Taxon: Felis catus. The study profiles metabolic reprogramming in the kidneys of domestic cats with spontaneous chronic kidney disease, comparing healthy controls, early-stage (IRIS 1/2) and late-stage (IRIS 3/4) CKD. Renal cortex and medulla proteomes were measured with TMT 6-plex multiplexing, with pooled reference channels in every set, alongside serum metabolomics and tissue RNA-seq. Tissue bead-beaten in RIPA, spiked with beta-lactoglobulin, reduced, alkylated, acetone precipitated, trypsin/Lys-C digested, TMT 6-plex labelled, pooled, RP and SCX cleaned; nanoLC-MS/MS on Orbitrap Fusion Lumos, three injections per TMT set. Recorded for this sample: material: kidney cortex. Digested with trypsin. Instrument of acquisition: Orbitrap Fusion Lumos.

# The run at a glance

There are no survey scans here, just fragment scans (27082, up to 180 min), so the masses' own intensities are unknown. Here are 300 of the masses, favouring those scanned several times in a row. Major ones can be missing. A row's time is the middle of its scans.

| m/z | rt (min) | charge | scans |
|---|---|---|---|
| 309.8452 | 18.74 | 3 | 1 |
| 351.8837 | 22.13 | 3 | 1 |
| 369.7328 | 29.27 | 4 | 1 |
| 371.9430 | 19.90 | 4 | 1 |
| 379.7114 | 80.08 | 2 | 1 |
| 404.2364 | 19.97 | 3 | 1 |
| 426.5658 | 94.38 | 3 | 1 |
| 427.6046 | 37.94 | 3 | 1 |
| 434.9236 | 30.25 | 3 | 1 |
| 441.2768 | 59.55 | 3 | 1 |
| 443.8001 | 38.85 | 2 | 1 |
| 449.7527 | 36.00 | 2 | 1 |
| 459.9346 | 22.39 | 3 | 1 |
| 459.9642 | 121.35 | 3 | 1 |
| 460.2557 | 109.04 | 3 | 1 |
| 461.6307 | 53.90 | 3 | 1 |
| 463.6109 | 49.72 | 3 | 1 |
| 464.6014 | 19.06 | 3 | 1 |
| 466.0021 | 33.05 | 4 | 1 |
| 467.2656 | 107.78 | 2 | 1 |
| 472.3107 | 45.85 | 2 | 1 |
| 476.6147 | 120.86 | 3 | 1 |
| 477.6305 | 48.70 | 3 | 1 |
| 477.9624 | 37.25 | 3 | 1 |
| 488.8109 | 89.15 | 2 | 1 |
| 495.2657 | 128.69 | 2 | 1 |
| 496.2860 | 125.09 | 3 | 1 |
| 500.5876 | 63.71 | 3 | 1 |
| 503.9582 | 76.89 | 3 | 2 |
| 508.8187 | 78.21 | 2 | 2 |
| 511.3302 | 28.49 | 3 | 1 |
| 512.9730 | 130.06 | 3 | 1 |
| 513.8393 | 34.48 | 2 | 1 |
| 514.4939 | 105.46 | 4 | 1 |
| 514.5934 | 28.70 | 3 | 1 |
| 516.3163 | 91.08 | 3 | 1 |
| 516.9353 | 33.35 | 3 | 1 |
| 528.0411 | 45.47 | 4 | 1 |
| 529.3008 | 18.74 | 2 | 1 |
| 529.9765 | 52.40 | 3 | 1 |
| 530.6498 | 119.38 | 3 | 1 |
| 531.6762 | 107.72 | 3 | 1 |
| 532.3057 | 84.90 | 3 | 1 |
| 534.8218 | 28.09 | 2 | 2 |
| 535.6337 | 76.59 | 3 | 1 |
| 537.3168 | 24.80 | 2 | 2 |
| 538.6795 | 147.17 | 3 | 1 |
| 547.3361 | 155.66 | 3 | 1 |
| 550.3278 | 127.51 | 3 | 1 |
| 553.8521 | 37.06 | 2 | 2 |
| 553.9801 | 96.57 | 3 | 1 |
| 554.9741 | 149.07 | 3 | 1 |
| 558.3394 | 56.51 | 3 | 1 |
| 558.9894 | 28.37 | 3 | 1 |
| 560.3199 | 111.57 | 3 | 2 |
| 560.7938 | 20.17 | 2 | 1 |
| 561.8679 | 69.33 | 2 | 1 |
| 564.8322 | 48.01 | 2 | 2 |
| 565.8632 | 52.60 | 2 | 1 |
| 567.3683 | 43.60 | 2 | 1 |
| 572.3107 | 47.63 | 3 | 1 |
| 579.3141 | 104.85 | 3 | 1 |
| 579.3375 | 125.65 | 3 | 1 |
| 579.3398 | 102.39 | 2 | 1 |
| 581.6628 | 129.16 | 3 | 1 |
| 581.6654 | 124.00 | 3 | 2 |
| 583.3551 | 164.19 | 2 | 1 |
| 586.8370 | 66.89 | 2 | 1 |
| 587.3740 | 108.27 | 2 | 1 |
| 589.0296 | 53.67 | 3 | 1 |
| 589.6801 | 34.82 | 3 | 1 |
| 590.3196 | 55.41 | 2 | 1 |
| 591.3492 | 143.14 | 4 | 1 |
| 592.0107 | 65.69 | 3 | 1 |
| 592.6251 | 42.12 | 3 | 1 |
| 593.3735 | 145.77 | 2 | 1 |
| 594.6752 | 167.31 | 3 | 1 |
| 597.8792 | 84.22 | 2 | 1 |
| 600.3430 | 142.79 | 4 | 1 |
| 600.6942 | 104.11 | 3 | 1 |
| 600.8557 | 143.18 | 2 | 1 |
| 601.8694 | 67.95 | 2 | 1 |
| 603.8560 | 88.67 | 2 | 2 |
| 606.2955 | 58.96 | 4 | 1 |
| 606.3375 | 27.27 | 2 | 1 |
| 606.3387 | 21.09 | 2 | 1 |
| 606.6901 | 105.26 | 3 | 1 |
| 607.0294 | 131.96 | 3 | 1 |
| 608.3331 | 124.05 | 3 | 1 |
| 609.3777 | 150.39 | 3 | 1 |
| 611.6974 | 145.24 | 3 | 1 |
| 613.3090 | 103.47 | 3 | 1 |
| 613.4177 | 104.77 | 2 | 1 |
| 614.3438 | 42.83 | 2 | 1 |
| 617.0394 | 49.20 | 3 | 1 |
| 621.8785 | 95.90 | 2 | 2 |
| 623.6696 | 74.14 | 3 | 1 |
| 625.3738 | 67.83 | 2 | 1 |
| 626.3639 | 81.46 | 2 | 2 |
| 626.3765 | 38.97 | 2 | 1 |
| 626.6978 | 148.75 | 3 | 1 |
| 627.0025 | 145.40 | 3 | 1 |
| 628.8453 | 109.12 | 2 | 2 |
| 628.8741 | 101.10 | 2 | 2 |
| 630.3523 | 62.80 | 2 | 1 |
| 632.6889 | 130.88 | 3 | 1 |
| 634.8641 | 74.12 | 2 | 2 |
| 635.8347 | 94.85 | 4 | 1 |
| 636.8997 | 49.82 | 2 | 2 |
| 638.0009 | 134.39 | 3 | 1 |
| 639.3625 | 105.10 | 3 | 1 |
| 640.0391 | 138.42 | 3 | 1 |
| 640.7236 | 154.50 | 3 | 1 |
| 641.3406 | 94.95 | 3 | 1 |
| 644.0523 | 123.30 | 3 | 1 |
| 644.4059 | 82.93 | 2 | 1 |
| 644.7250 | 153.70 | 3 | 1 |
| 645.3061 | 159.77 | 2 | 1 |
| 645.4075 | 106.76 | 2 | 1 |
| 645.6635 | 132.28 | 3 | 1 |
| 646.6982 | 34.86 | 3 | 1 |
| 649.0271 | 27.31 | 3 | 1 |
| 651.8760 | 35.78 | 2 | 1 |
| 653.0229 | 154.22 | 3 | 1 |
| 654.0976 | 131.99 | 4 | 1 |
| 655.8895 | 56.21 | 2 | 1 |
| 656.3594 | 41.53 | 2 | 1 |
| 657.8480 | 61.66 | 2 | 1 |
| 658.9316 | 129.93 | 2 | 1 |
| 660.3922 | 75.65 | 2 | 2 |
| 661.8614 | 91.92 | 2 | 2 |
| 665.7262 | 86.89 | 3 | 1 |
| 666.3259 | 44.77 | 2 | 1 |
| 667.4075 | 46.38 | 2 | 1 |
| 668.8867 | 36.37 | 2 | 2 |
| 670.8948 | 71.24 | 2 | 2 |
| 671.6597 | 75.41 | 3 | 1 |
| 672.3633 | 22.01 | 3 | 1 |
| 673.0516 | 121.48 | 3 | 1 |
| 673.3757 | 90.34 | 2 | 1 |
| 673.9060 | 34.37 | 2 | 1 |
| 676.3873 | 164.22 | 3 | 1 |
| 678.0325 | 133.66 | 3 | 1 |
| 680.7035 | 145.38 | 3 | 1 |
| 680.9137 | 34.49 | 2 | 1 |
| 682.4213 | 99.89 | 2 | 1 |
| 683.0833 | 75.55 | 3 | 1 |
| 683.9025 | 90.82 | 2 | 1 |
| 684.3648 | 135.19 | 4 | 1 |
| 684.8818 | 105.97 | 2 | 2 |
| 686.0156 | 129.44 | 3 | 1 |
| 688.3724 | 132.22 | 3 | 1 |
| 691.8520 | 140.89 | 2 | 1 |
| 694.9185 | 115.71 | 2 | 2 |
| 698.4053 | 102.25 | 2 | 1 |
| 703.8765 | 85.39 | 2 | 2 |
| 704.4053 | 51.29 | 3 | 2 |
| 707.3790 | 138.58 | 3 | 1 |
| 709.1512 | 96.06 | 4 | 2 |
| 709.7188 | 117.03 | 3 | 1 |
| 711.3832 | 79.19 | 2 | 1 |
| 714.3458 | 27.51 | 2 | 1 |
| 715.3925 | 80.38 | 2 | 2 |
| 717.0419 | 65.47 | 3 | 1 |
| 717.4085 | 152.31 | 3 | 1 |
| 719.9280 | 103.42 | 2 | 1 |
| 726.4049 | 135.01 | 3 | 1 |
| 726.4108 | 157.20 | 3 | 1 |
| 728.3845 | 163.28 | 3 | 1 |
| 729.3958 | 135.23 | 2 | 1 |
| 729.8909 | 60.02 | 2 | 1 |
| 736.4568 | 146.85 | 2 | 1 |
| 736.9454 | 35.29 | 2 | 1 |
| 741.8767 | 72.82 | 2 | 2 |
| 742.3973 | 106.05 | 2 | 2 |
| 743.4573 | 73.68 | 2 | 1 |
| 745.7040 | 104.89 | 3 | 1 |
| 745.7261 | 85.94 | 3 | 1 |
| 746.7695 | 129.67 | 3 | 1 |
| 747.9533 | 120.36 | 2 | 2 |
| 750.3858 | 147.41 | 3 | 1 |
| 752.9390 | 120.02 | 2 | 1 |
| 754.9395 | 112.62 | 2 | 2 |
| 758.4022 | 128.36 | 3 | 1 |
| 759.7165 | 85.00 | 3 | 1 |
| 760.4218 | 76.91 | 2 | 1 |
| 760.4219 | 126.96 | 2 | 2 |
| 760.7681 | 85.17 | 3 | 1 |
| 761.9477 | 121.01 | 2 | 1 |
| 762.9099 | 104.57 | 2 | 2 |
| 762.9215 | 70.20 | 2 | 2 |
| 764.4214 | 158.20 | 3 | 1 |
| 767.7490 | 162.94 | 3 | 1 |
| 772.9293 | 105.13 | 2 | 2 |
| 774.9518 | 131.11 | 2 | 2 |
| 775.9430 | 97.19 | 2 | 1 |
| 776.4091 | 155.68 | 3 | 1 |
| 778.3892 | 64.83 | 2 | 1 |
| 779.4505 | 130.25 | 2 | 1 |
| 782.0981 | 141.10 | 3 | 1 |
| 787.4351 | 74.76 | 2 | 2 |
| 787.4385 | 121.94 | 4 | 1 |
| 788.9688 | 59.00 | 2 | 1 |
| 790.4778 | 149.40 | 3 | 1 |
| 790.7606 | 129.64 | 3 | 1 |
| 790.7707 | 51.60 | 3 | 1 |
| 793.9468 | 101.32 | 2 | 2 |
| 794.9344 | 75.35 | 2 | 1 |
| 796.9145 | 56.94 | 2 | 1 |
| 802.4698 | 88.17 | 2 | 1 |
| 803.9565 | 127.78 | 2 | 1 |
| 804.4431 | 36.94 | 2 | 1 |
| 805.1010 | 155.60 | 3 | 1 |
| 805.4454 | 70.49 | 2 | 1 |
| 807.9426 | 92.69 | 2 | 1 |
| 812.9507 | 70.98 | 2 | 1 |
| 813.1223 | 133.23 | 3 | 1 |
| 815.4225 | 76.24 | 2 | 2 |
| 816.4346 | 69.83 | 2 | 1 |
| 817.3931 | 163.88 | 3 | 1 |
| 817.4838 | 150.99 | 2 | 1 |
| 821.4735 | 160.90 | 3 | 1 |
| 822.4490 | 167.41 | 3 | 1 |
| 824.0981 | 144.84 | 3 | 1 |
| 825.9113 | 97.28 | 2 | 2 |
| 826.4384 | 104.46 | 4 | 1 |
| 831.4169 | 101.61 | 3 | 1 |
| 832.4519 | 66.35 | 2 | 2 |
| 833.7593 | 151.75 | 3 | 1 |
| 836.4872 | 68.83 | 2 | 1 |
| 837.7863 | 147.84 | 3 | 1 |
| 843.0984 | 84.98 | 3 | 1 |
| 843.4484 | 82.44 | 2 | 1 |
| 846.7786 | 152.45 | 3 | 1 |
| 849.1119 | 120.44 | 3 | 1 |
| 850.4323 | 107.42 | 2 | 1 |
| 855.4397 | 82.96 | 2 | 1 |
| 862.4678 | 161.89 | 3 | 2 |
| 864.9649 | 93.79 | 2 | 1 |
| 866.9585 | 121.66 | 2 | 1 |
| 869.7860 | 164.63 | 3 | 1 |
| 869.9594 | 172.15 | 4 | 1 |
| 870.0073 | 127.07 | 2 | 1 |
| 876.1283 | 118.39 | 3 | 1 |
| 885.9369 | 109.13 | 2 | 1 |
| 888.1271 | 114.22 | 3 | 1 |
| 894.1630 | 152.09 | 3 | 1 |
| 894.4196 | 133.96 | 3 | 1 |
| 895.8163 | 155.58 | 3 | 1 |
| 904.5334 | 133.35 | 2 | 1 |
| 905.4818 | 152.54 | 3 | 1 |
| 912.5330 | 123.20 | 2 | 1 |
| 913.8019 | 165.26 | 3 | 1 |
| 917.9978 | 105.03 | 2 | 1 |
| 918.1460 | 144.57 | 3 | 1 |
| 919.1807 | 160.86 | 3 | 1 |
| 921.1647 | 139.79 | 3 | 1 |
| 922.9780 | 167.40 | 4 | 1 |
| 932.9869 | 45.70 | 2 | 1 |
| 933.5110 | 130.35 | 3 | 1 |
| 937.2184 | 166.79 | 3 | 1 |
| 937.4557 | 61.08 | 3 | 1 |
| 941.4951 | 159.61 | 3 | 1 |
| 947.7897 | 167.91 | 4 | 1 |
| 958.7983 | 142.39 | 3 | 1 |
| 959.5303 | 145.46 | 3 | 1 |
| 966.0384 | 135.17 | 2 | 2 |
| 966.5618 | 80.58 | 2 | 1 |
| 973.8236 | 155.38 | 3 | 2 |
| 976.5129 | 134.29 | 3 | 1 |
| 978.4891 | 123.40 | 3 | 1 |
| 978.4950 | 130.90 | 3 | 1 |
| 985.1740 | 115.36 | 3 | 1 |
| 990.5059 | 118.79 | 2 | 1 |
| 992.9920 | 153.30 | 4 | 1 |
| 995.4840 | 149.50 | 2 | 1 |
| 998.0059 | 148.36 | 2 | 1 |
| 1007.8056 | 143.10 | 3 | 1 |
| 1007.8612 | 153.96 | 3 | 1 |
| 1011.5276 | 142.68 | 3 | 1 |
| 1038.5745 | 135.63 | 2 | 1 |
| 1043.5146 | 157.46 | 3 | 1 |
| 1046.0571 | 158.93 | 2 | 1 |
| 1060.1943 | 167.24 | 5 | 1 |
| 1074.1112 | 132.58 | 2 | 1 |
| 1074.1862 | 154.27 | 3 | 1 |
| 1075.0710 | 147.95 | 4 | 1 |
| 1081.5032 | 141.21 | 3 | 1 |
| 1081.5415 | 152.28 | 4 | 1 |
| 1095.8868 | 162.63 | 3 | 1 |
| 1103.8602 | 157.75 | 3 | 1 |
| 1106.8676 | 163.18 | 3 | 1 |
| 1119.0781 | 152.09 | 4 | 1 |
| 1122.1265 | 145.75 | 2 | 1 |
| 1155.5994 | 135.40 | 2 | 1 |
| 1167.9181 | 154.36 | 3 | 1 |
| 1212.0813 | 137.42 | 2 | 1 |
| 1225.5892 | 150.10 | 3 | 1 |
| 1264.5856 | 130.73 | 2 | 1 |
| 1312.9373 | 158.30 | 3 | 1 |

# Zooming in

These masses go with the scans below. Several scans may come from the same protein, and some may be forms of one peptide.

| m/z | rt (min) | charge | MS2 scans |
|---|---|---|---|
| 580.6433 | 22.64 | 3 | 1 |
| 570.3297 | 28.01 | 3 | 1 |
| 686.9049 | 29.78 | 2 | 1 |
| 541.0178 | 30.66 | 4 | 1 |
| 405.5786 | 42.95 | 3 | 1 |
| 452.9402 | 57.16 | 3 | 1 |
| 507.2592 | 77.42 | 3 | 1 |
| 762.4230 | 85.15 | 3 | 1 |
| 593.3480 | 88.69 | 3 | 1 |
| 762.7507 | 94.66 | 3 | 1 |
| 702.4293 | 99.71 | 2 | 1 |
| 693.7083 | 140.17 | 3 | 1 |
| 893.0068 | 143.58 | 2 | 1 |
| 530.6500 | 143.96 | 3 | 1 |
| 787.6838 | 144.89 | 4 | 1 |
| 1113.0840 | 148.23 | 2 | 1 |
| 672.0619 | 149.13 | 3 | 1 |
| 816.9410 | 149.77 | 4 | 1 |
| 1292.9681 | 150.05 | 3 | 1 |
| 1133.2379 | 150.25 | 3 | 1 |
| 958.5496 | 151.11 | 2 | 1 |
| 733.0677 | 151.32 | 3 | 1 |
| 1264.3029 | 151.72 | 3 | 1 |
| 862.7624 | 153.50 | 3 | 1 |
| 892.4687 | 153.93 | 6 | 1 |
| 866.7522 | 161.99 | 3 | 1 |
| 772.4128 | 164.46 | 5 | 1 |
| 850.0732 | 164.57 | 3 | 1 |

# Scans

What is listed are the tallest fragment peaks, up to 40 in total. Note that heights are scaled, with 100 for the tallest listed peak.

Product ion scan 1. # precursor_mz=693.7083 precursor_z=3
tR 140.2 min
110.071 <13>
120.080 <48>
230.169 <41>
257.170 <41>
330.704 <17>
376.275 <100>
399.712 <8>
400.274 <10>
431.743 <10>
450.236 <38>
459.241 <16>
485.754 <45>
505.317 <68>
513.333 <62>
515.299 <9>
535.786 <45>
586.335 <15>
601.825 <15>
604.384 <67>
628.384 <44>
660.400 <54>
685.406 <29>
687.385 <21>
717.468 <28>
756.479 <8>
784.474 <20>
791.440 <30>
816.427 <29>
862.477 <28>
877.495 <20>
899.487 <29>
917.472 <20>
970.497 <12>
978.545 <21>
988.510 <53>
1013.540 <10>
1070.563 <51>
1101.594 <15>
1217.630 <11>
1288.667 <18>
ID: (tmt)-LGLNGVDNGFAMFHK(tmt) picked at isotope +1 (0.25)
Source protein: Acyl-coenzyme A oxidase (ACOX3, A0ABI7Z2U2), if the peptide is right
Explained peaks: 376.275 -> y(1), 513.333 -> y(2), 660.400 -> y(3), 120.080 -> Imm-F, 230.169 -> tag ion, 257.170 -> y(2)++, 791.440 -> y(4), 862.477 -> y(5), 330.704 -> y(3)++, 110.071 -> Imm-H, 400.274 -> b(2), 431.743 -> y(5)++

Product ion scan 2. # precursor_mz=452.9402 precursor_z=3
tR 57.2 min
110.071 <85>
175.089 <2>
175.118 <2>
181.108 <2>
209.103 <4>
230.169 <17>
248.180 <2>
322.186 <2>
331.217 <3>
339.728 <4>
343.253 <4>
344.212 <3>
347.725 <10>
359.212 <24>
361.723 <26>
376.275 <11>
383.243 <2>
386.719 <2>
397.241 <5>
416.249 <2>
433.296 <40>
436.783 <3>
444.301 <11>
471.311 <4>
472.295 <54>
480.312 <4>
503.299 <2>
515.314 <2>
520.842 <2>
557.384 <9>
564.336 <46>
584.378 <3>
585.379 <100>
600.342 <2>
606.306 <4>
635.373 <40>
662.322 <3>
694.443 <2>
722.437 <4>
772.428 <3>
ID: (tmt)-EILHAMGK(tmt) (0.99)
Source protein: Amine oxidase (MAOB, A0ABI7VS46)
Explained peaks: 585.379 -> b(3), 110.071 -> Imm-H, 472.295 -> b(2), 564.336 -> y(3), 433.296 -> y(2), 635.373 -> y(4), 361.723 -> b(4)++, 359.212 -> b(1), 230.169 -> tag ion, 444.301 -> a(2), 376.275 -> y(1), 557.384 -> a(3), 397.241 -> b(5)++, 722.437 -> b(4), 209.103 -> int HA, 331.217 -> a(1), 772.428 -> y(5), 694.443 -> a(4), 181.108 -> int HA-CO, 386.719 -> y(5)++, 322.186 -> int LHA

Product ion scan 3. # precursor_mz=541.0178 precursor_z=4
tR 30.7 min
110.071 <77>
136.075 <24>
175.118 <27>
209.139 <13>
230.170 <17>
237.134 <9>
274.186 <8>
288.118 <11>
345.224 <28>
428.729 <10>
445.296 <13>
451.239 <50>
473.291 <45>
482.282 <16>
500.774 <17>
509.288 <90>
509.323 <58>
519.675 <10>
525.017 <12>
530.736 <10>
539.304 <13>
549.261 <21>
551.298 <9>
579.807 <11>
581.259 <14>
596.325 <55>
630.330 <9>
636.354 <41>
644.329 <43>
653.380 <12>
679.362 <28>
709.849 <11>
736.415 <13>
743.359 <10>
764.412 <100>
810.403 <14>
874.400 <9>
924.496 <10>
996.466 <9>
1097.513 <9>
ID: (tmt)-SGVYQHVTGEMM(ox)GGHAVR (0.95)
Source protein: Cathepsin B (CTSB, A0ABI7WT34)
Explained peaks: 764.412 -> b(5), 110.071 -> Imm-H, 596.325 -> y(6), 451.239 -> b(6)++, 473.291 -> b(3), 644.329 -> b(10)++, 636.354 -> b(4), 345.224 -> y(3), 679.362 -> y(7)-CH4SO, 175.118 -> y(1), 136.075 -> Imm-Y, 549.261 -> y(11)-CH4SO++, 500.774 -> b(7)++, 230.170 -> tag ion, 482.282 -> y(4), 581.259 -> y(11)++, 810.403 -> y(8)-CH4SO, 736.415 -> a(5), 539.304 -> y(5), 209.139 -> int HV-CO, 445.296 -> a(3), 525.017 -> precursor-CH4SO++++, 579.807 -> b(9)++, 709.849 -> b(11)++, 288.118 -> int TGE, 743.359 -> y(7), 530.736 -> y(10)++, 551.298 -> b(8)++, 874.400 -> y(8), 996.466 -> y(10)-CH4SO, 237.134 -> int HV, 1097.513 -> y(11)-CH4SO, 274.186 -> y(2)

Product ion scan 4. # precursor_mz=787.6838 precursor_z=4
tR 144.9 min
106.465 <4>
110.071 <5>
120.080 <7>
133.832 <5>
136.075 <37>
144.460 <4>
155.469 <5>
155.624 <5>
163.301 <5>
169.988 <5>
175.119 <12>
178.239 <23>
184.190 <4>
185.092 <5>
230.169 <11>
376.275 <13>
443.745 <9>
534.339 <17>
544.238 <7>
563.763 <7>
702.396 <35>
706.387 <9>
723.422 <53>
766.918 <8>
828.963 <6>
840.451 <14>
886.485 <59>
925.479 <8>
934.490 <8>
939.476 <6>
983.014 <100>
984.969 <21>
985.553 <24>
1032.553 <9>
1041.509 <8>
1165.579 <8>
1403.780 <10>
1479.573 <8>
ID: (tmt)-LPPGEYVVVPSTFEPNK(tmt)EGDFVLR (0.99)
Source protein: Calpain-1 catalytic subunit (IARS1, A0ABI7ZY33)
Explained peaks: 983.014 -> y(15)++, 886.485 -> b(6), 723.422 -> b(5), 136.075 -> Imm-Y, 702.396 -> y(10)++, 985.553 -> b(7), 534.339 -> y(4), 840.451 -> y(12)++, 175.119 -> y(1), 230.169 -> tag ion, 1403.780 -> y(10), 1032.553 -> y(16)++, 706.387 -> y(6), 766.918 -> y(11)++, 925.479 -> y(14)-H2O++, 934.490 -> y(14)++, 120.080 -> Imm-F, 544.238 -> int PPGEY, 185.092 -> int PS

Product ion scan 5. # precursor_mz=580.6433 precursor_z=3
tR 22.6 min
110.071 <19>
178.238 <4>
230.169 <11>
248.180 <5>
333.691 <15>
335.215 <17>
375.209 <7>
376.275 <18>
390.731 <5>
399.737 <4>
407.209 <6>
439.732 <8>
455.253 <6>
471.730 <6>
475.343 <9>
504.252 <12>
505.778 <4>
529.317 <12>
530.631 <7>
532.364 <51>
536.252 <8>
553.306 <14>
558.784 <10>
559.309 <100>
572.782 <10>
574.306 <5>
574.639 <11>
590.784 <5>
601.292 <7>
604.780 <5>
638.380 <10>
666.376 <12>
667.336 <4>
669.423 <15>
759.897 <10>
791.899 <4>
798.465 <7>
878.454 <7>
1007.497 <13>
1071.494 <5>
ID: (tmt)-IGEHM(ox)EEHGVK(tmt) (0.99)
Source protein: Thioredoxin reductase 1, cytoplasmic (TXNRD1, A0ABI7XWG7)
Explained peaks: 559.309 -> precursor-CH4SO+++, 532.364 -> y(3), 110.071 -> Imm-H, 376.275 -> y(1), 335.215 -> y(4)++, 669.423 -> y(4), 333.691 -> b(4)++, 1007.497 -> b(7)-CH4SO, 666.376 -> b(4), 529.317 -> b(3), 230.169 -> tag ion, 574.639 -> precursor-H2O+++, 638.380 -> a(4), 475.343 -> y(2), 536.252 -> b(7)++, 798.465 -> y(5), 878.454 -> b(6)-CH4SO, 471.730 -> b(6)++, 407.209 -> b(5)++, 455.253 -> y(6)-H2O++, 604.780 -> b(8)++, 1071.494 -> b(7), 390.731 -> y(5)-H2O++, 399.737 -> y(5)++

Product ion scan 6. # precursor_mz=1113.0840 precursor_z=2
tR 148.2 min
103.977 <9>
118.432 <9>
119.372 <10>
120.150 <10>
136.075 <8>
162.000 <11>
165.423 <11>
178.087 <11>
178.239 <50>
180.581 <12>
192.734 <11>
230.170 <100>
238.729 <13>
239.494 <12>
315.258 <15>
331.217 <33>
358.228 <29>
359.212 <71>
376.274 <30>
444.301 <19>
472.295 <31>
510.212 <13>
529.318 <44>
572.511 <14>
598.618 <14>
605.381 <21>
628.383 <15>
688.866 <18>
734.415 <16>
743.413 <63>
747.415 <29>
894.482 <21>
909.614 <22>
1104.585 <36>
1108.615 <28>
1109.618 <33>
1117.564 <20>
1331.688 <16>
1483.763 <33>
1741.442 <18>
ID: (tmt)-EIGVDSATDTLFPAGTFVR (0.90)
Source protein: Retinoic acid receptor responder protein 2 (RARRES2, A0ABI8A8Y7)
Explained peaks: 230.170 -> tag ion, 359.212 -> b(1), 743.413 -> b(5), 529.318 -> b(3), 1109.618 -> y(10) M+1, 331.217 -> a(1), 472.295 -> b(2), 747.415 -> y(7), 1108.615 -> y(10), 894.482 -> y(8), 1117.564 -> b(9), 444.301 -> a(2), 1331.688 -> b(11), 628.383 -> b(4)

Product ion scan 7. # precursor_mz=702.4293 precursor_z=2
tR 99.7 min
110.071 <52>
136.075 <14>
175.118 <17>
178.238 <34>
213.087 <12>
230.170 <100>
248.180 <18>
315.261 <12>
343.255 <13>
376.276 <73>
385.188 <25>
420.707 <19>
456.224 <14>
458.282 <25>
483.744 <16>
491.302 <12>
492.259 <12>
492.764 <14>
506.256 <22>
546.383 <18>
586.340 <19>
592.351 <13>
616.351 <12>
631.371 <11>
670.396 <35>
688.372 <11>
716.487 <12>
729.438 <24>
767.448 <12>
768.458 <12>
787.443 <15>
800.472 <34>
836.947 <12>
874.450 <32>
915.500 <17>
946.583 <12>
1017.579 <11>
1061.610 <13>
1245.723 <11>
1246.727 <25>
ID: (tmt)-IDTEVAGLK(tmt) (0.99)
Source protein: Mitochondrial calcium uniporter regulator 1 (MCUR1, A0ABI7XXT2)
Explained peaks: 230.170 -> tag ion, 376.276 -> y(1), 458.282 -> b(2), 546.383 -> y(3), 915.500 -> b(7), 787.443 -> b(5), 1061.610 -> y(8), 343.255 -> b(1), 946.583 -> y(7), 315.261 -> a(1), 716.487 -> y(5), 688.372 -> b(4)

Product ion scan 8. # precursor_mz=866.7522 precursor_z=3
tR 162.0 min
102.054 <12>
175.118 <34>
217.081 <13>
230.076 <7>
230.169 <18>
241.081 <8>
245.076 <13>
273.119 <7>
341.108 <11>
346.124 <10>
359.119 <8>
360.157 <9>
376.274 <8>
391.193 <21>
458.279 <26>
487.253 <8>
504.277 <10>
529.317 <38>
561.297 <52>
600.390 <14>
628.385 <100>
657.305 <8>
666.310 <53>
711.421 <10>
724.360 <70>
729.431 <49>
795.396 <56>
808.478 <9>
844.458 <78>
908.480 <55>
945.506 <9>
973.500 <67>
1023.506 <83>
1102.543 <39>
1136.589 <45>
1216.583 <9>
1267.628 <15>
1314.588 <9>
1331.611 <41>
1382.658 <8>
ID: (tmt)-LDAVTDEENDMLDLAYGLTDR (0.99)
Source protein: Adrenal ferredoxin (FDX1, A0ABI7XKX0)
Explained peaks: 628.385 -> b(4), 1023.506 -> y(9), 844.458 -> b(6), 724.360 -> y(6), 973.500 -> b(7), 795.396 -> y(7), 908.480 -> y(8), 561.297 -> y(5), 729.431 -> b(5), 1136.589 -> y(10), 1331.611 -> b(10), 1102.543 -> b(8), 529.317 -> b(3), 175.118 -> y(1), 458.279 -> b(2), 391.193 -> y(3), 230.169 -> tag ion, 1267.628 -> y(11), 600.390 -> a(4), 245.076 -> int DE, 217.081 -> int TD, 102.054 -> Imm-E, 341.108 -> int END-H2O, 346.124 -> int TDE, 711.421 -> b(5)-H2O, 504.277 -> y(4), 945.506 -> a(7), 360.157 -> int DML, 1314.588 -> b(10)-NH3, 1216.583 -> b(9), 359.119 -> int END, 1382.658 -> y(12), 487.253 -> y(4)-NH3, 273.119 -> y(2)-NH3, 230.076 -> int ND

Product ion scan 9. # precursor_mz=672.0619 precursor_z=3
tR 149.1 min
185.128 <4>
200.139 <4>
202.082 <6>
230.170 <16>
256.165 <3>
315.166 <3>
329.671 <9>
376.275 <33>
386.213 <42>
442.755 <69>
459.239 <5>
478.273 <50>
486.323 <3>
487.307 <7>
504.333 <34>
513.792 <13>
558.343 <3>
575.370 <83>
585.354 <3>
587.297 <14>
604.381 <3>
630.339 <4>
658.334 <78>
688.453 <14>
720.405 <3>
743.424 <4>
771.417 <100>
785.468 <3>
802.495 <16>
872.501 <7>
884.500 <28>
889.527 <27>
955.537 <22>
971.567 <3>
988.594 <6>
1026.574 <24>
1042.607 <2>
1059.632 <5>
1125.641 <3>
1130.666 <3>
ID: (tmt)-NDGAAILAAVSNIAQK(tmt) (0.99)
Source protein: NADH-ubiquinone oxidoreductase 75 kDa subunit, mitochondrial (NDUFS1, A0ABI7ZB33)
Explained peaks: 771.417 -> b(6), 575.370 -> y(3), 658.334 -> b(5), 504.333 -> y(2), 376.275 -> y(1), 884.500 -> b(7), 889.527 -> y(6), 1026.574 -> b(9), 955.537 -> b(8), 230.170 -> tag ion, 802.495 -> y(5), 688.453 -> y(4), 587.297 -> b(4), 872.501 -> y(6)-NH3, 487.307 -> y(2)-NH3, 988.594 -> y(7), 202.082 -> int SN, 459.239 -> b(2), 1059.632 -> y(8), 185.128 -> int AI, 743.424 -> a(6), 630.339 -> a(5), 1125.641 -> b(10), 558.343 -> y(3)-NH3, 785.468 -> y(5)-NH3, 1130.666 -> y(9), 971.567 -> y(7)-NH3, 256.165 -> int AAI, 315.166 -> int SNI, 486.323 -> y(2)-H2O, 1042.607 -> y(8)-NH3

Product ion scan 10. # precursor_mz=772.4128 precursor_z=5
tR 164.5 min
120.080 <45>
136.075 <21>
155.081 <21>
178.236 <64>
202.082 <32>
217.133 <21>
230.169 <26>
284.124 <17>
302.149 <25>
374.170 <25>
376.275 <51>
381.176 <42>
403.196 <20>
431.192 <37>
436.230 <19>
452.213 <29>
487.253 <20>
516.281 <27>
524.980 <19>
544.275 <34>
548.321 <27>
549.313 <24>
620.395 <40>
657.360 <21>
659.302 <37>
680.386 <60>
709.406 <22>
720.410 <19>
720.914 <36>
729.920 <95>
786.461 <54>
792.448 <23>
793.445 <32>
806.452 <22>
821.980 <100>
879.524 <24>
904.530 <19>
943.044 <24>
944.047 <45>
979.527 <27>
ID: (tmt)-K(tmt)PPTFGDASVIALELLNSGYEFDEGSIIFNR (0.90)
Source protein: ATP synthase subunit gamma (ATP5F1C, A0ABI7YGW2)
Explained peaks: 821.980 -> b(12)++, 729.920 -> b(10)++, 680.386 -> b(9)++, 786.461 -> b(11)++, 120.080 -> Imm-F, 720.914 -> b(10)-H2O++, 230.169 -> tag ion, 943.044 -> b(14)++, 549.313 -> y(4), 806.452 -> y(7), 136.075 -> Imm-Y, 403.196 -> int PTFG, 436.230 -> y(3)

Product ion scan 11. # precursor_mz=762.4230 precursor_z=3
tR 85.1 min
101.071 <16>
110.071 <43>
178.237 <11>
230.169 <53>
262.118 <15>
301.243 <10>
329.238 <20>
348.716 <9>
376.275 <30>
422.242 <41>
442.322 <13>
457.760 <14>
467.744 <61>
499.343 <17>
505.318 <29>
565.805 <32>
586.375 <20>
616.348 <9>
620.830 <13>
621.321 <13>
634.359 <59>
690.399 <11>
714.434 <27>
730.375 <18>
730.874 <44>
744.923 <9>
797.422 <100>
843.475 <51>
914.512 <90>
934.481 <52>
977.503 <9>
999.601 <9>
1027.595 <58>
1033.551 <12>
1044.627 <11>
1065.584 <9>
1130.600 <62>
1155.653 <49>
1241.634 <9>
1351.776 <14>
ID: (tmt)-VLGSQEALQPVHYEEK(tmt) (0.99)
Source protein: Amine oxidase (MAOB, A0ABI7VS46)
Explained peaks: 797.422 -> y(4), 914.512 -> b(7), 1130.600 -> y(7), 467.744 -> y(5)++, 634.359 -> y(3), 1027.595 -> b(8), 230.169 -> tag ion, 934.481 -> y(5), 843.475 -> b(6), 1155.653 -> b(9), 110.071 -> Imm-H, 565.805 -> y(7)++, 376.275 -> y(1), 505.318 -> y(2), 714.434 -> b(5), 329.238 -> b(1), 586.375 -> b(4), 499.343 -> b(3), 101.071 -> Imm-Q, 1351.776 -> b(11), 442.322 -> b(2), 620.830 -> y(8)-H2O++, 621.321 -> y(8)-NH3++, 1033.551 -> y(6), 301.243 -> a(1), 616.348 -> y(3)-H2O, 999.601 -> a(8), 1241.634 -> y(8)-NH3, 744.923 -> b(12)++

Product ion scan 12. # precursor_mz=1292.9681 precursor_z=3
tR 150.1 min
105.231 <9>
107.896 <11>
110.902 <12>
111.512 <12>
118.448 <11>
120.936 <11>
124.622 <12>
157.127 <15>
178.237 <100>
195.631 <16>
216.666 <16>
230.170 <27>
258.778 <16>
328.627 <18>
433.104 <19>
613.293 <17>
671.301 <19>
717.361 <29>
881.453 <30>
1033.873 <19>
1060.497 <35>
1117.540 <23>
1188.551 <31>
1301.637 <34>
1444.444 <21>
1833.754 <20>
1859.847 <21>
ID: (tmt)-AGTEELDDQIQANLPDEQVLSEEEIDENFK(tmt) (0.60)
Source protein: Calpain-1 catalytic subunit (IARS1, A0ABI7ZY33), if the peptide is right
Explained peaks: 1060.497 -> b(8), 1301.637 -> b(10), 1188.551 -> b(9), 881.453 -> y(5), 717.361 -> b(5), 230.170 -> tag ion

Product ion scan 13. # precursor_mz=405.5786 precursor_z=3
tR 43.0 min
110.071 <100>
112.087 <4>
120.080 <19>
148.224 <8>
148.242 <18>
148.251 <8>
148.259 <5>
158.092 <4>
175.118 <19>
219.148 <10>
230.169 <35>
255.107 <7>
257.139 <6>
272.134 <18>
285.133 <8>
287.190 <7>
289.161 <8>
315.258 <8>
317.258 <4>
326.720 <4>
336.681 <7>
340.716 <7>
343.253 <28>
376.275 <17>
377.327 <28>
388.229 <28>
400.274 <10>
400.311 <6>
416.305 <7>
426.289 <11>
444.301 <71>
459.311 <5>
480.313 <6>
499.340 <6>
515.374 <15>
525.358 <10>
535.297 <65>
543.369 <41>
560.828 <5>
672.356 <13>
ID: (tmt)-ITVHFVNR (0.99)
Source protein: Adrenal ferredoxin (FDX1, A0ABI7XKX0)
Explained peaks: 110.071 -> Imm-H, 444.301 -> b(2), 535.297 -> y(4), 543.369 -> b(3), 230.169 -> tag ion, 343.253 -> b(1), 388.229 -> y(3), 120.080 -> Imm-F, 175.118 -> y(1), 272.134 -> y(2)-NH3, 515.374 -> a(3), 672.356 -> y(5), 426.289 -> b(2)-H2O, 525.358 -> b(3)-H2O, 315.258 -> a(1), 285.133 -> int HF, 289.161 -> y(2), 416.305 -> a(2), 336.681 -> y(5)++, 340.716 -> b(4)++, 257.139 -> int HF-CO, 158.092 -> y(1)-NH3, 112.087 -> Imm-R-NH3

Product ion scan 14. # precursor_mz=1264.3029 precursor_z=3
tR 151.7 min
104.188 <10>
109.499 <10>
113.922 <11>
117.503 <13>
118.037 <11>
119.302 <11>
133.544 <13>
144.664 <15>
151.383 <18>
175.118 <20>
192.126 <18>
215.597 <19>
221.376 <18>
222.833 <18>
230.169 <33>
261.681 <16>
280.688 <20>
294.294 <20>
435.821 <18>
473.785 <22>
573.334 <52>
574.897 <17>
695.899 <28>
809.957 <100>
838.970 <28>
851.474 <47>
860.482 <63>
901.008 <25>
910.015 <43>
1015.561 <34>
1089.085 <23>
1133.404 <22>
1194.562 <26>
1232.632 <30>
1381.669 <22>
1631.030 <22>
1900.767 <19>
ID: (tmt)-TEEK(tmt)PIFSLDTVASAESM(ox)SVYDDIDADVLR (0.90)
Source protein: ATP synthase subunit gamma (ATP5F1C, A0ABI7YGW2)
Explained peaks: 809.957 -> b(10)++, 860.482 -> b(11)++, 573.334 -> y(5), 851.474 -> b(11)-H2O++, 910.015 -> b(12)++, 1015.561 -> b(15)-H2O++, 230.169 -> tag ion, 695.899 -> b(8)++, 1194.562 -> y(10), 901.008 -> b(12)-H2O++, 1089.085 -> b(16)++, 473.785 -> b(4)++, 175.118 -> y(1)

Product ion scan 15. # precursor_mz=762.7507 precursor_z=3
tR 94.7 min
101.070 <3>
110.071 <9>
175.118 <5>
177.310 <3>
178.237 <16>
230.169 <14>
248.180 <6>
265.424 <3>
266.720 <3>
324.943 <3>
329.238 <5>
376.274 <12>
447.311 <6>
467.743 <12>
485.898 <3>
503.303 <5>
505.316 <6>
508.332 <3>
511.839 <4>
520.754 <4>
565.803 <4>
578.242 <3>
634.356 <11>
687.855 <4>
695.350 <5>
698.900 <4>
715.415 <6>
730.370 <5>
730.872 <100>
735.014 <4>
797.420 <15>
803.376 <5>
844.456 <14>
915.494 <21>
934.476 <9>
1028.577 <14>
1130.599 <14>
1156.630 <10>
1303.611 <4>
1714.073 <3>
Compared with scan 11, this peptide measures about 0.98 Da heavier. Recurring here: scan 11's y(1), y(2), y(3), y(4), y(5), y(5)++, y(7) and y(7)++. Shifted by that mass: scan 11's b(5) to 715.415, b(6) to 844.456, b(7) to 915.494, b(8) to 1028.577, b(9) to 1156.630.
ID: (tmt)-VLGSQ(deam)EALQPVHYEEK(tmt) (0.95)
Source protein: Amine oxidase (MAOB, A0ABI7VS46)
Explained peaks: 915.494 -> b(7), 797.420 -> y(4), 230.169 -> tag ion, 1130.599 -> y(7), 844.456 -> b(6), 1028.577 -> b(8), 467.743 -> y(5)++, 376.274 -> y(1), 634.356 -> y(3), 1156.630 -> b(9), 934.476 -> y(5), 110.071 -> Imm-H, 505.316 -> y(2), 715.415 -> b(5), 329.238 -> b(1), 565.803 -> y(7)++, 101.070 -> Imm-Q

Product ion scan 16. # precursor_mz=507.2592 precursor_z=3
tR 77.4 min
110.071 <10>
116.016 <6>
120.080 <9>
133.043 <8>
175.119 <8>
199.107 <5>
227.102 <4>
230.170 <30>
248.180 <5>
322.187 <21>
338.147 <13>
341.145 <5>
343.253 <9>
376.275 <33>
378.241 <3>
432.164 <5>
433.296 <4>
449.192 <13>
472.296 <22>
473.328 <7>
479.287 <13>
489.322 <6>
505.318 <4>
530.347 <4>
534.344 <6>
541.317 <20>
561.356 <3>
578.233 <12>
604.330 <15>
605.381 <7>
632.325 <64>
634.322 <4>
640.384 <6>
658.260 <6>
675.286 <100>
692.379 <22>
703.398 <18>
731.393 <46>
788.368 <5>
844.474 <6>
ID: (tmt)-IEC(cam)VLPENC(cam)R picked at isotope +1 (0.99)
Source protein: Regucalcin (RGN, A0ABI7W8U4)
Explained peaks: 675.286 -> y(5), 632.325 -> b(3), 731.393 -> b(4), 230.170 -> tag ion, 472.296 -> b(2), 703.398 -> a(4), 604.330 -> a(3), 338.147 -> y(5)++, 449.192 -> y(3), 578.233 -> y(4), 343.253 -> b(1), 133.043 -> Imm-C(cam), 175.119 -> y(1), 658.260 -> y(5)-NH3, 844.474 -> b(5), 341.145 -> int PEN, 432.164 -> y(3)-NH3, 788.368 -> y(6), 199.107 -> int PE-CO, 227.102 -> int PE

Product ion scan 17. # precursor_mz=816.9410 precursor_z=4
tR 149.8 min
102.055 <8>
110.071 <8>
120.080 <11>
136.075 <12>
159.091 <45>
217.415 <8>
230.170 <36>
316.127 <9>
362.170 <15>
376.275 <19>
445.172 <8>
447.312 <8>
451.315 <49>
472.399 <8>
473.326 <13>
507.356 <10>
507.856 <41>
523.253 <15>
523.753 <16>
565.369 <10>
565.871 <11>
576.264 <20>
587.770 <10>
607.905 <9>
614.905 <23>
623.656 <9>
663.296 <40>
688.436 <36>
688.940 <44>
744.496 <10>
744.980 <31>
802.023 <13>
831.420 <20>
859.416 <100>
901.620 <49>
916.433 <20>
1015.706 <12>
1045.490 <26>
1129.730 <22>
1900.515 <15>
ID: (tmt)-C(cam)GESPVWEEASDSLLFVDIPAK(tmt)K(tmt) (0.99)
Source protein: Regucalcin (RGN, A0ABI7W8U4)
Explained peaks: 859.416 -> b(6), 901.620 -> y(4), 451.315 -> y(4)++, 159.091 -> Imm-W, 688.940 -> y(8)++ M+1, 507.856 -> y(5)++, 663.296 -> b(4), 688.436 -> y(8)++, 230.170 -> tag ion, 744.980 -> y(9)++, 1045.490 -> b(7), 614.905 -> y(7)++, 1129.730 -> y(6), 831.420 -> a(6), 576.264 -> b(3), 376.275 -> y(1), 362.170 -> int FVD, 120.080 -> Imm-F, 565.871 -> y(6)++ M+1, 565.369 -> y(6)++, 316.127 -> int WE, 445.172 -> int WEE, 102.055 -> Imm-E

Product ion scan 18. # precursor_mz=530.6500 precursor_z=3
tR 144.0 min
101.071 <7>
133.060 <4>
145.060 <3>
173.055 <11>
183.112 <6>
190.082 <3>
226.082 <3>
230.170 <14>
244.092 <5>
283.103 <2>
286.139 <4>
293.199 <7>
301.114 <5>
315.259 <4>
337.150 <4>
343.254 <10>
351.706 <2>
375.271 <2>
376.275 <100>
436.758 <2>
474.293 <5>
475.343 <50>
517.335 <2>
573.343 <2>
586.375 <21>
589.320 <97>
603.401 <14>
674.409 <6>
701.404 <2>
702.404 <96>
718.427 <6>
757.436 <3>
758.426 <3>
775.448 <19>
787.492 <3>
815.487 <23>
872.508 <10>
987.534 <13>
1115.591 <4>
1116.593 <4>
ID: (tmt)-IMDLLGDQVK(tmt) (0.99)
Source protein: Amine oxidase (MAOB, A0ABI7VS46)
Explained peaks: 376.275 -> y(1), 589.320 -> b(3), 702.404 -> b(4), 475.343 -> y(2), 815.487 -> b(5), 586.375 -> y(3)-NH3, 775.448 -> y(5), 230.170 -> tag ion, 603.401 -> y(3), 987.534 -> b(7), 173.055 -> int GD, 872.508 -> b(6), 343.254 -> b(1), 101.071 -> Imm-Q, 674.409 -> a(4), 718.427 -> y(4), 244.092 -> int DQ, 474.293 -> b(2), 301.114 -> int GDQ, 1116.593 -> b(8) M+1, 315.259 -> a(1), 286.139 -> int LGD, 1115.591 -> b(8), 758.426 -> y(5)-NH3, 145.060 -> int GD-CO, 757.436 -> y(5)-H2O, 787.492 -> a(5), 701.404 -> y(4)-NH3

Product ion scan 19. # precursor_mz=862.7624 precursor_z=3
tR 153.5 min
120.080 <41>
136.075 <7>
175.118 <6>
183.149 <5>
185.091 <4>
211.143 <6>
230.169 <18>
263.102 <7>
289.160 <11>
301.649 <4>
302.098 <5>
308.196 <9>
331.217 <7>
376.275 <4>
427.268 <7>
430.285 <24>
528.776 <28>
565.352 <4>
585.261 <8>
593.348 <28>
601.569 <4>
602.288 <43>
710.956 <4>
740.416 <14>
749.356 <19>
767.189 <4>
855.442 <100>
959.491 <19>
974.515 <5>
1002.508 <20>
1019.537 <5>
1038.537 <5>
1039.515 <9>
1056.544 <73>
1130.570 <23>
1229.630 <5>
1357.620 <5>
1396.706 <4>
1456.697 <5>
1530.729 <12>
ID: (tmt)-TVYFDFQVGEDPPLFPSENR (0.99)
Source protein: GOLD domain-containing protein (TMED7, A0ABI7Y1Z9)
Explained peaks: 855.442 -> b(5), 1056.544 -> y(9), 602.288 -> y(5), 120.080 -> Imm-F, 593.348 -> b(3), 528.776 -> y(9)++, 430.285 -> b(2), 1130.570 -> b(7), 1002.508 -> b(6), 749.356 -> y(6), 959.491 -> y(8), 230.169 -> tag ion, 740.416 -> b(4), 1530.729 -> b(11), 289.160 -> y(2), 1039.515 -> y(9)-NH3, 308.196 -> int PPL, 585.261 -> y(5)-NH3, 331.217 -> b(1), 263.102 -> int FD, 136.075 -> Imm-Y, 175.118 -> y(1), 211.143 -> int PL, 1229.630 -> b(8), 974.515 -> a(6), 1038.537 -> y(9)-H2O, 1456.697 -> y(13), 302.098 -> int GED, 183.149 -> int PL-CO, 565.352 -> a(3), 301.649 -> y(5)++, 185.091 -> int PS

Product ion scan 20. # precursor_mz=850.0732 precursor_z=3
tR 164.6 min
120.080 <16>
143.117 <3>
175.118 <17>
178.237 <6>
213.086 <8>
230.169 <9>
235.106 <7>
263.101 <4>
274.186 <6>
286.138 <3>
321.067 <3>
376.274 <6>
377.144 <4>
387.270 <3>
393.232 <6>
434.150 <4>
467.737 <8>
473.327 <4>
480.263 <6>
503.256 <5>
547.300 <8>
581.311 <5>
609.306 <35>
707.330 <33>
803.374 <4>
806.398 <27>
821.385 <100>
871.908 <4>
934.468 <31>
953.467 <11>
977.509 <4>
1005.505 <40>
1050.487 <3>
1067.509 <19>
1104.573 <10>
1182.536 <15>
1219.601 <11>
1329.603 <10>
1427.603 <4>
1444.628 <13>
ID: (tmt)-YSEPDLAVDFDNFVC(cam)C(cam)LVR (0.99)
Source protein: Calpain-1 catalytic subunit (IARS1, A0ABI7ZY33)
Explained peaks: 821.385 -> b(5), 1005.505 -> b(7), 609.306 -> b(3), 707.330 -> y(5), 934.468 -> b(6), 806.398 -> y(6), 1067.509 -> y(8), 175.118 -> y(1), 120.080 -> Imm-F, 1182.536 -> y(9), 1444.628 -> y(11), 953.467 -> y(7), 1219.601 -> b(9), 1329.603 -> y(10), 1104.573 -> b(8), 230.169 -> tag ion, 547.300 -> y(4), 213.086 -> int PD, 235.106 -> int DF-CO, 274.186 -> y(2), 480.263 -> b(2), 393.232 -> b(1), 581.311 -> a(3), 977.509 -> a(7), 803.374 -> b(5)-H2O, 263.101 -> int DF, 434.150 -> int C(cam)C(cam)L, 377.144 -> int FDN, 1427.603 -> y(11)-NH3, 387.270 -> y(3), 321.067 -> int C(cam)C(cam), 1050.487 -> y(8)-NH3, 286.138 -> int AVD

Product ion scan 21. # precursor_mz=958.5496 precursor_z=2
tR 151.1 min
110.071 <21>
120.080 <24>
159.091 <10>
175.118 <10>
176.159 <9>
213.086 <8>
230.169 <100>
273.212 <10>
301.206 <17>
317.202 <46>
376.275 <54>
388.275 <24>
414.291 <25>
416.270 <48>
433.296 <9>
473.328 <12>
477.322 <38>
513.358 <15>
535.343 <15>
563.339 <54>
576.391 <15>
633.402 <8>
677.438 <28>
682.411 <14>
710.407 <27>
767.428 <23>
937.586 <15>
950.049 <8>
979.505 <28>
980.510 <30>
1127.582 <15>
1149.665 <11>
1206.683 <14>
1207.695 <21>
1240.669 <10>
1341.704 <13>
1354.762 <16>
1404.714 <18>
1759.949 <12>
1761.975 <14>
ID: (tmt)-SVFFGPDFITVTK(tmt) (0.99)
Source protein: NFU1 iron-sulfur cluster scaffold (NFU1, A0ABI7ZC78)
Explained peaks: 230.169 -> tag ion, 376.275 -> y(1), 563.339 -> b(3), 416.270 -> b(2), 317.202 -> b(1), 477.322 -> y(2), 980.510 -> b(7) M+1, 979.505 -> b(7), 677.438 -> y(4), 710.407 -> b(4), 388.275 -> a(2), 120.080 -> Imm-F, 767.428 -> b(5), 937.586 -> y(6), 535.343 -> a(3), 576.391 -> y(3), 682.411 -> a(4), 1206.683 -> y(9), 1149.665 -> y(8), 213.086 -> int PD

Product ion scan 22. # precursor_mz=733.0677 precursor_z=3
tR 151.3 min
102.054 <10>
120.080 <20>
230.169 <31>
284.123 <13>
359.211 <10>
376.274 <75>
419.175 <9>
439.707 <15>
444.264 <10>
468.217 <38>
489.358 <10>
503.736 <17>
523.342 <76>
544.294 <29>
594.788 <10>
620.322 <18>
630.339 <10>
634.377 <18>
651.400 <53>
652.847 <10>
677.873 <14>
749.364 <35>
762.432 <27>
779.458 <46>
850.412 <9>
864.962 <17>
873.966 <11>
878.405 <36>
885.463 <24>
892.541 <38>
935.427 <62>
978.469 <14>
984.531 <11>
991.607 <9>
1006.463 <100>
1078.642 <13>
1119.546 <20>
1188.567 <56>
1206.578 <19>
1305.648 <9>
ID: (tmt)-EFNEEGALSVLQQFK(tmt) (0.99)
Source protein: RRM domain-containing protein (HNRNPR, A0ABI8A0B9)
Explained peaks: 1006.463 -> b(7), 523.342 -> y(2), 376.274 -> y(1), 935.427 -> b(6), 1188.567 -> b(9)-H2O, 651.400 -> y(3), 779.458 -> y(4), 892.541 -> y(5), 878.405 -> b(5), 749.364 -> b(4), 230.169 -> tag ion, 762.432 -> y(4)-NH3, 120.080 -> Imm-F, 1119.546 -> b(8), 1206.578 -> b(9), 634.377 -> y(3)-NH3, 620.322 -> b(3), 978.469 -> a(7), 1078.642 -> y(7), 102.054 -> Imm-E, 359.211 -> b(1), 1305.648 -> b(10), 991.607 -> y(6), 850.412 -> a(5)

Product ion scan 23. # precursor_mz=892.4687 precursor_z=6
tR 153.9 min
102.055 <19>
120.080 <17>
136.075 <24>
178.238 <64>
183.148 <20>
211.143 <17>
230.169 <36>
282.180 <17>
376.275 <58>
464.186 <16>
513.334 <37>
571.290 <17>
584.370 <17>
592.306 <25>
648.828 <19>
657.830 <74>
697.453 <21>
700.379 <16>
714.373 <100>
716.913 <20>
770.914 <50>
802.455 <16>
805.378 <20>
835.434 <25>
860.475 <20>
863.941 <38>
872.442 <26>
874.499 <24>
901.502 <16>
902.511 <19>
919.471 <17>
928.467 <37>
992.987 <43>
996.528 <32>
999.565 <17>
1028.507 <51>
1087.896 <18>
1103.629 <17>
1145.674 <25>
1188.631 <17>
ID: (tmt)-K(tmt)DYC(cam)GTMIIEGEEAPIAYTLDDTK(tmt)PDGNYAAIMGFILAHK(tmt) picked at isotope +1 (0.90)
Source protein: Amine oxidase (MAOB, A0ABI7VS46)
Explained peaks: 714.373 -> b(8)++, 657.830 -> b(7)++, 376.275 -> y(1), 1028.507 -> b(14)++, 770.914 -> b(9)++, 992.987 -> b(13)++, 863.941 -> b(11)++, 513.334 -> y(2), 928.467 -> b(12)++, 230.169 -> tag ion, 592.306 -> b(6)++, 1145.674 -> y(8), 835.434 -> b(10)++, 136.075 -> Imm-Y, 697.453 -> y(4), 183.148 -> int PI-CO, 102.055 -> Imm-E, 648.828 -> b(7)-H2O++, 584.370 -> y(3), 211.143 -> int PI, 120.080 -> Imm-F, 282.180 -> int API, 802.455 -> y(18)+++

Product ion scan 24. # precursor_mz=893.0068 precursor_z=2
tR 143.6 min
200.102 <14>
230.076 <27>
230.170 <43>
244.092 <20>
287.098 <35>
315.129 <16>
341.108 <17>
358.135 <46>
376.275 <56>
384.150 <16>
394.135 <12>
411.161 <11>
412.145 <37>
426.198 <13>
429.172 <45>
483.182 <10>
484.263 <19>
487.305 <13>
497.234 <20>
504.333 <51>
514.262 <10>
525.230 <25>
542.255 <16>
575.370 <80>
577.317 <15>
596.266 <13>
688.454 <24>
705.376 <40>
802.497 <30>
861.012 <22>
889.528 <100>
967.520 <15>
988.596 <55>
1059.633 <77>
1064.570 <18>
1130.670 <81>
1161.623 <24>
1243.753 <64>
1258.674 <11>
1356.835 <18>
Relative to scan 9, this peptide measures about 229.16 Da lighter. Recurring here: that scan's y(2), y(3), y(4), y(5), y(6), y(7), y(8) and y(9). Moved by the same mass: scan 9's b(2) to 230.076, b(4) to 358.135, b(5) to 429.172, b(6) to 542.255.
ID: NDGAAILAAVSNIAQK(tmt) (0.99)
Source protein: NADH-ubiquinone oxidoreductase 75 kDa subunit, mitochondrial (NDUFS1, A0ABI7ZB33)
Explained peaks: 889.528 -> y(6), 1130.670 -> y(9), 575.370 -> y(3), 1059.633 -> y(8), 1243.753 -> y(10), 376.275 -> y(1), 988.596 -> y(7), 504.333 -> y(2), 358.135 -> b(4), 429.172 -> b(5), 230.170 -> tag ion, 412.145 -> b(5)-NH3, 287.098 -> b(3), 802.497 -> y(5), 230.076 -> b(2), 525.230 -> b(6)-NH3, 688.454 -> y(4), 244.092 -> int DGA, 1356.835 -> y(11), 341.108 -> b(4)-NH3, 315.129 -> int DGAA, 542.255 -> b(6), 200.102 -> int AQ, 487.305 -> y(2)-NH3, 411.161 -> b(5)-H2O, 514.262 -> a(6)

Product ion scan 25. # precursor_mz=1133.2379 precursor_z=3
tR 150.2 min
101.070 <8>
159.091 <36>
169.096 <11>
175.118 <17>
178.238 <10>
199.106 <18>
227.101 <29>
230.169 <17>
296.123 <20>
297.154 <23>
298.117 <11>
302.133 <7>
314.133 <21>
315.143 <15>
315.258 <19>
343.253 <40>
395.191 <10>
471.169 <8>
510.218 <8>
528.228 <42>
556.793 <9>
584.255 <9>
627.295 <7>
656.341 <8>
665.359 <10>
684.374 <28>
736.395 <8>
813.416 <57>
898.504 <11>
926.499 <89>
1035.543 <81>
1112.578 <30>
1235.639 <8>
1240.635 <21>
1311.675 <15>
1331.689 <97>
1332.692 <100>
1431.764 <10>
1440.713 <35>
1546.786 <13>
ID: (tmt)-IPEDEIWQAEPESVDVPAQPTTATFLER (0.90)
Source protein: Amine oxidase (MAOB, A0ABI7VS46)
Explained peaks: 1332.692 -> y(12) M+1, 1331.689 -> y(12), 926.499 -> b(6), 1035.543 -> y(9), 813.416 -> b(5), 528.228 -> int PESVD, 343.253 -> b(1), 159.091 -> Imm-W, 1440.713 -> b(10), 1112.578 -> b(7), 227.101 -> int PE, 684.374 -> b(4), 297.154 -> int PAQ, 1240.635 -> b(8), 314.133 -> int PES, 296.123 -> int PES-H2O, 315.258 -> a(1), 199.106 -> int PT, 175.118 -> y(1), 230.169 -> tag ion, 315.143 -> int WQ, 1311.675 -> b(9), 169.096 -> int PA, 898.504 -> a(6), 665.359 -> y(5), 584.255 -> int PEDEI, 101.070 -> Imm-Q, 736.395 -> y(6), 471.169 -> int PEDE, 302.133 -> int SVD, 627.295 -> int PESVDV

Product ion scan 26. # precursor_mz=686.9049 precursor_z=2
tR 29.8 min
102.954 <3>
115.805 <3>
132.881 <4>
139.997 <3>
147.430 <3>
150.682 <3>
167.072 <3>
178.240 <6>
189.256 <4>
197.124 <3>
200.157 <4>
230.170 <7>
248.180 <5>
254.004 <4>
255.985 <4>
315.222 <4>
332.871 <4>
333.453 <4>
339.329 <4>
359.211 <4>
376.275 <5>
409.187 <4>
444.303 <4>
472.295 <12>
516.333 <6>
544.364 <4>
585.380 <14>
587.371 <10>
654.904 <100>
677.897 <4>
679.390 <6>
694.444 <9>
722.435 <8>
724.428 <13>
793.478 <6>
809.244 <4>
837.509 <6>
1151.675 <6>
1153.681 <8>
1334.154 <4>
Against scan 2, the neutral mass is about 16.00 Da heavier. Recurring here: scan 2's b(1), b(2), b(3), b(4) and y(1).
ID: (tmt)-EILHAM(ox)GK(tmt) (0.99)
Source protein: Amine oxidase (MAOB, A0ABI7VS46)
Explained peaks: 654.904 -> precursor-CH4SO++, 585.380 -> b(3), 724.428 -> y(5)-CH4SO, 472.295 -> b(2), 587.371 -> y(4)-CH4SO, 694.444 -> a(4), 722.435 -> b(4), 230.170 -> tag ion, 837.509 -> y(6)-CH4SO, 516.333 -> y(3)-CH4SO, 793.478 -> b(5), 376.275 -> y(1), 677.897 -> precursor-H2O++, 444.303 -> a(2), 359.211 -> b(1)

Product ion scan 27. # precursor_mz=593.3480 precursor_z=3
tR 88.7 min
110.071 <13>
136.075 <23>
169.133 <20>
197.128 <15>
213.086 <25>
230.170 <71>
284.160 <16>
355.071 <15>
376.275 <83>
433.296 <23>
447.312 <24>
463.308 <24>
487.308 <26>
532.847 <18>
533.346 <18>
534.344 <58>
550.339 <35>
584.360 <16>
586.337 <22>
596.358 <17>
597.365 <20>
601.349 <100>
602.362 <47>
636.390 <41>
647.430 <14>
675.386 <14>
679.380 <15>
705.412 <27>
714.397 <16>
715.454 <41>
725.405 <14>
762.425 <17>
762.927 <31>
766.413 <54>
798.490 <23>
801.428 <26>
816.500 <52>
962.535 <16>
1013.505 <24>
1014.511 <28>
ID: (tmt)-GLTTLTPVSESSK(tmt) (0.99)
Source protein: Transporter (SLC6A8, A0ABI7VUG6)
Explained peaks: 376.275 -> y(1), 230.170 -> tag ion, 766.413 -> y(5), 816.500 -> b(6), 715.454 -> b(5), 550.339 -> y(3), 463.308 -> y(2), 798.490 -> b(6)-H2O, 284.160 -> int PVS, 584.360 -> b(4)-H2O, 962.535 -> y(7), 679.380 -> y(4)

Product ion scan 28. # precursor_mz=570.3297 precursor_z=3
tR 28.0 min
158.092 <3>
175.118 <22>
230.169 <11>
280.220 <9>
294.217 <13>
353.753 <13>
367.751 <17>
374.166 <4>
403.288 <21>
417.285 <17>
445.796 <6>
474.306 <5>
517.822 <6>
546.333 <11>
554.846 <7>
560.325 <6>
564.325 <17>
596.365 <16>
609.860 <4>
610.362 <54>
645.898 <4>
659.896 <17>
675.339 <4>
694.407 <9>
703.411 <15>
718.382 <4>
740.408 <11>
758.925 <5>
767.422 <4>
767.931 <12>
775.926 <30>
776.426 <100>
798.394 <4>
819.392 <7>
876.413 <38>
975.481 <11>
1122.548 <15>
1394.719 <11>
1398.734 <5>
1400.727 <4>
ID: (tmt)-K(tmt)FVGGSGQVSER (0.99)
Source protein: Amine oxidase (MAOB, A0ABI7VS46)
Explained peaks: 610.362 -> b(8)++, 876.413 -> y(9), 175.118 -> y(1), 367.751 -> b(2)++, 417.285 -> b(3)++, 564.325 -> precursor-H2O+++, 659.896 -> b(9)++, 1122.548 -> y(11), 703.411 -> b(10)++, 294.217 -> b(1)++, 767.931 -> b(11)++, 546.333 -> b(7)++, 975.481 -> y(10), 230.169 -> tag ion, 694.407 -> b(10)-H2O++, 819.392 -> y(8), 445.796 -> b(4)++, 517.822 -> b(6)++, 474.306 -> b(5)++, 758.925 -> b(11)-H2O++, 675.339 -> y(6), 374.166 -> y(3)-NH3, 158.092 -> y(1)-NH3

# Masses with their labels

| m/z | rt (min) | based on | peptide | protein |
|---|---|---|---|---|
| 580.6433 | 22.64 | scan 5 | (tmt)-IGEHM(ox)EEHGVK(tmt) | TXNRD1 |
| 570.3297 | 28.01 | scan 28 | (tmt)-K(tmt)FVGGSGQVSER | MAOB |
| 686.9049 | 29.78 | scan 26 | (tmt)-EILHAM(ox)GK(tmt) | MAOB |
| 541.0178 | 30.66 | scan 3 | (tmt)-SGVYQHVTGEMM(ox)GGHAVR | CTSB |
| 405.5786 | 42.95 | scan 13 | (tmt)-ITVHFVNR | FDX1 |
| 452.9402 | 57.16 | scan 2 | (tmt)-EILHAMGK(tmt) | MAOB |
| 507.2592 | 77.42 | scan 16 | (tmt)-IEC(cam)VLPENC(cam)R picked at isotope +1 | RGN |
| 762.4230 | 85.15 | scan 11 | (tmt)-VLGSQEALQPVHYEEK(tmt) | MAOB |
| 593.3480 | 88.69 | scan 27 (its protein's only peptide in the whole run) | (tmt)-GLTTLTPVSESSK(tmt) | SLC6A8 (rests on one peptide) |
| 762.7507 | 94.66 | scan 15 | (tmt)-VLGSQ(deam)EALQPVHYEEK(tmt) | MAOB |
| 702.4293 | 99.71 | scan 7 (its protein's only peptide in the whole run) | (tmt)-IDTEVAGLK(tmt) | MCUR1 (rests on one peptide) |
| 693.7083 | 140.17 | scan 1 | (tmt)-LGLNGVDNGFAMFHK(tmt) picked at isotope +1 (only a guess) | ACOX3, if the peptide is right |
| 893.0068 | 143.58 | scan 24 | NDGAAILAAVSNIAQK(tmt) | NDUFS1 |
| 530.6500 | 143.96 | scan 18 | (tmt)-IMDLLGDQVK(tmt) | MAOB |
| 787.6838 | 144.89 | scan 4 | (tmt)-LPPGEYVVVPSTFEPNK(tmt)EGDFVLR | IARS1 |
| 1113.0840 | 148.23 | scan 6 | (tmt)-EIGVDSATDTLFPAGTFVR | RARRES2 |
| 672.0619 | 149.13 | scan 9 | (tmt)-NDGAAILAAVSNIAQK(tmt) | NDUFS1 |
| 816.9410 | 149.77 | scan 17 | (tmt)-C(cam)GESPVWEEASDSLLFVDIPAK(tmt)K(tmt) | RGN |
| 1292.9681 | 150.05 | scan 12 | (tmt)-AGTEELDDQIQANLPDEQVLSEEEIDENFK(tmt) (uncertain) | IARS1, if the peptide is right |
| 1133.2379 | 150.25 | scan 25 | (tmt)-IPEDEIWQAEPESVDVPAQPTTATFLER | MAOB |
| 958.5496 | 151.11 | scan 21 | (tmt)-SVFFGPDFITVTK(tmt) | NFU1 |
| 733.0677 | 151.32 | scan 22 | (tmt)-EFNEEGALSVLQQFK(tmt) | HNRNPR |
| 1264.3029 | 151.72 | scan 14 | (tmt)-TEEK(tmt)PIFSLDTVASAESM(ox)SVYDDIDADVLR | ATP5F1C |
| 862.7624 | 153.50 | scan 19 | (tmt)-TVYFDFQVGEDPPLFPSENR | TMED7 |
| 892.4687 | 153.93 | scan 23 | (tmt)-K(tmt)DYC(cam)GTMIIEGEEAPIAYTLDDTK(tmt)PDGNYAAIMGFILAHK(tmt) picked at isotope +1 | MAOB |
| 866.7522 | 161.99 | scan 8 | (tmt)-LDAVTDEENDMLDLAYGLTDR | FDX1 |
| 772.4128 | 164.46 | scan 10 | (tmt)-K(tmt)PPTFGDASVIALELLNSGYEFDEGSIIFNR | ATP5F1C |
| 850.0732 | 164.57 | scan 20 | (tmt)-YSEPDLAVDFDNFVC(cam)C(cam)LVR | IARS1 |

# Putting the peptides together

- Scans 2, 11, 15, 18, 23, 25, 26 and 28: 6 peptides of Amine oxidase (MAOB, A0ABI7VS46). These scans cover residues 211-232, 311-350, 373-388 and 451-486 of its 522 residues.
- Scans 4 and 20: 2 peptides of Calpain-1 catalytic subunit (IARS1, A0ABI7ZY33). These scans cover residues 577-600 and 751-769 of its 802 residues. Scan 12 may belong here too.
- Scans 8 and 13: 2 peptides of Adrenal ferredoxin (FDX1, A0ABI7XKX0). These scans cover residues 88-95 and 148-168 of its 205 residues.
- Scans 10 and 14: 2 peptides of ATP synthase subunit gamma (ATP5F1C, A0ABI7YGW2). These scans cover residues 159-189 and 198-227 of its 298 residues.
- Scans 16 and 17: 2 peptides of Regucalcin (RGN, A0ABI7W8U4). These scans cover residues 92-124 of its 385 residues.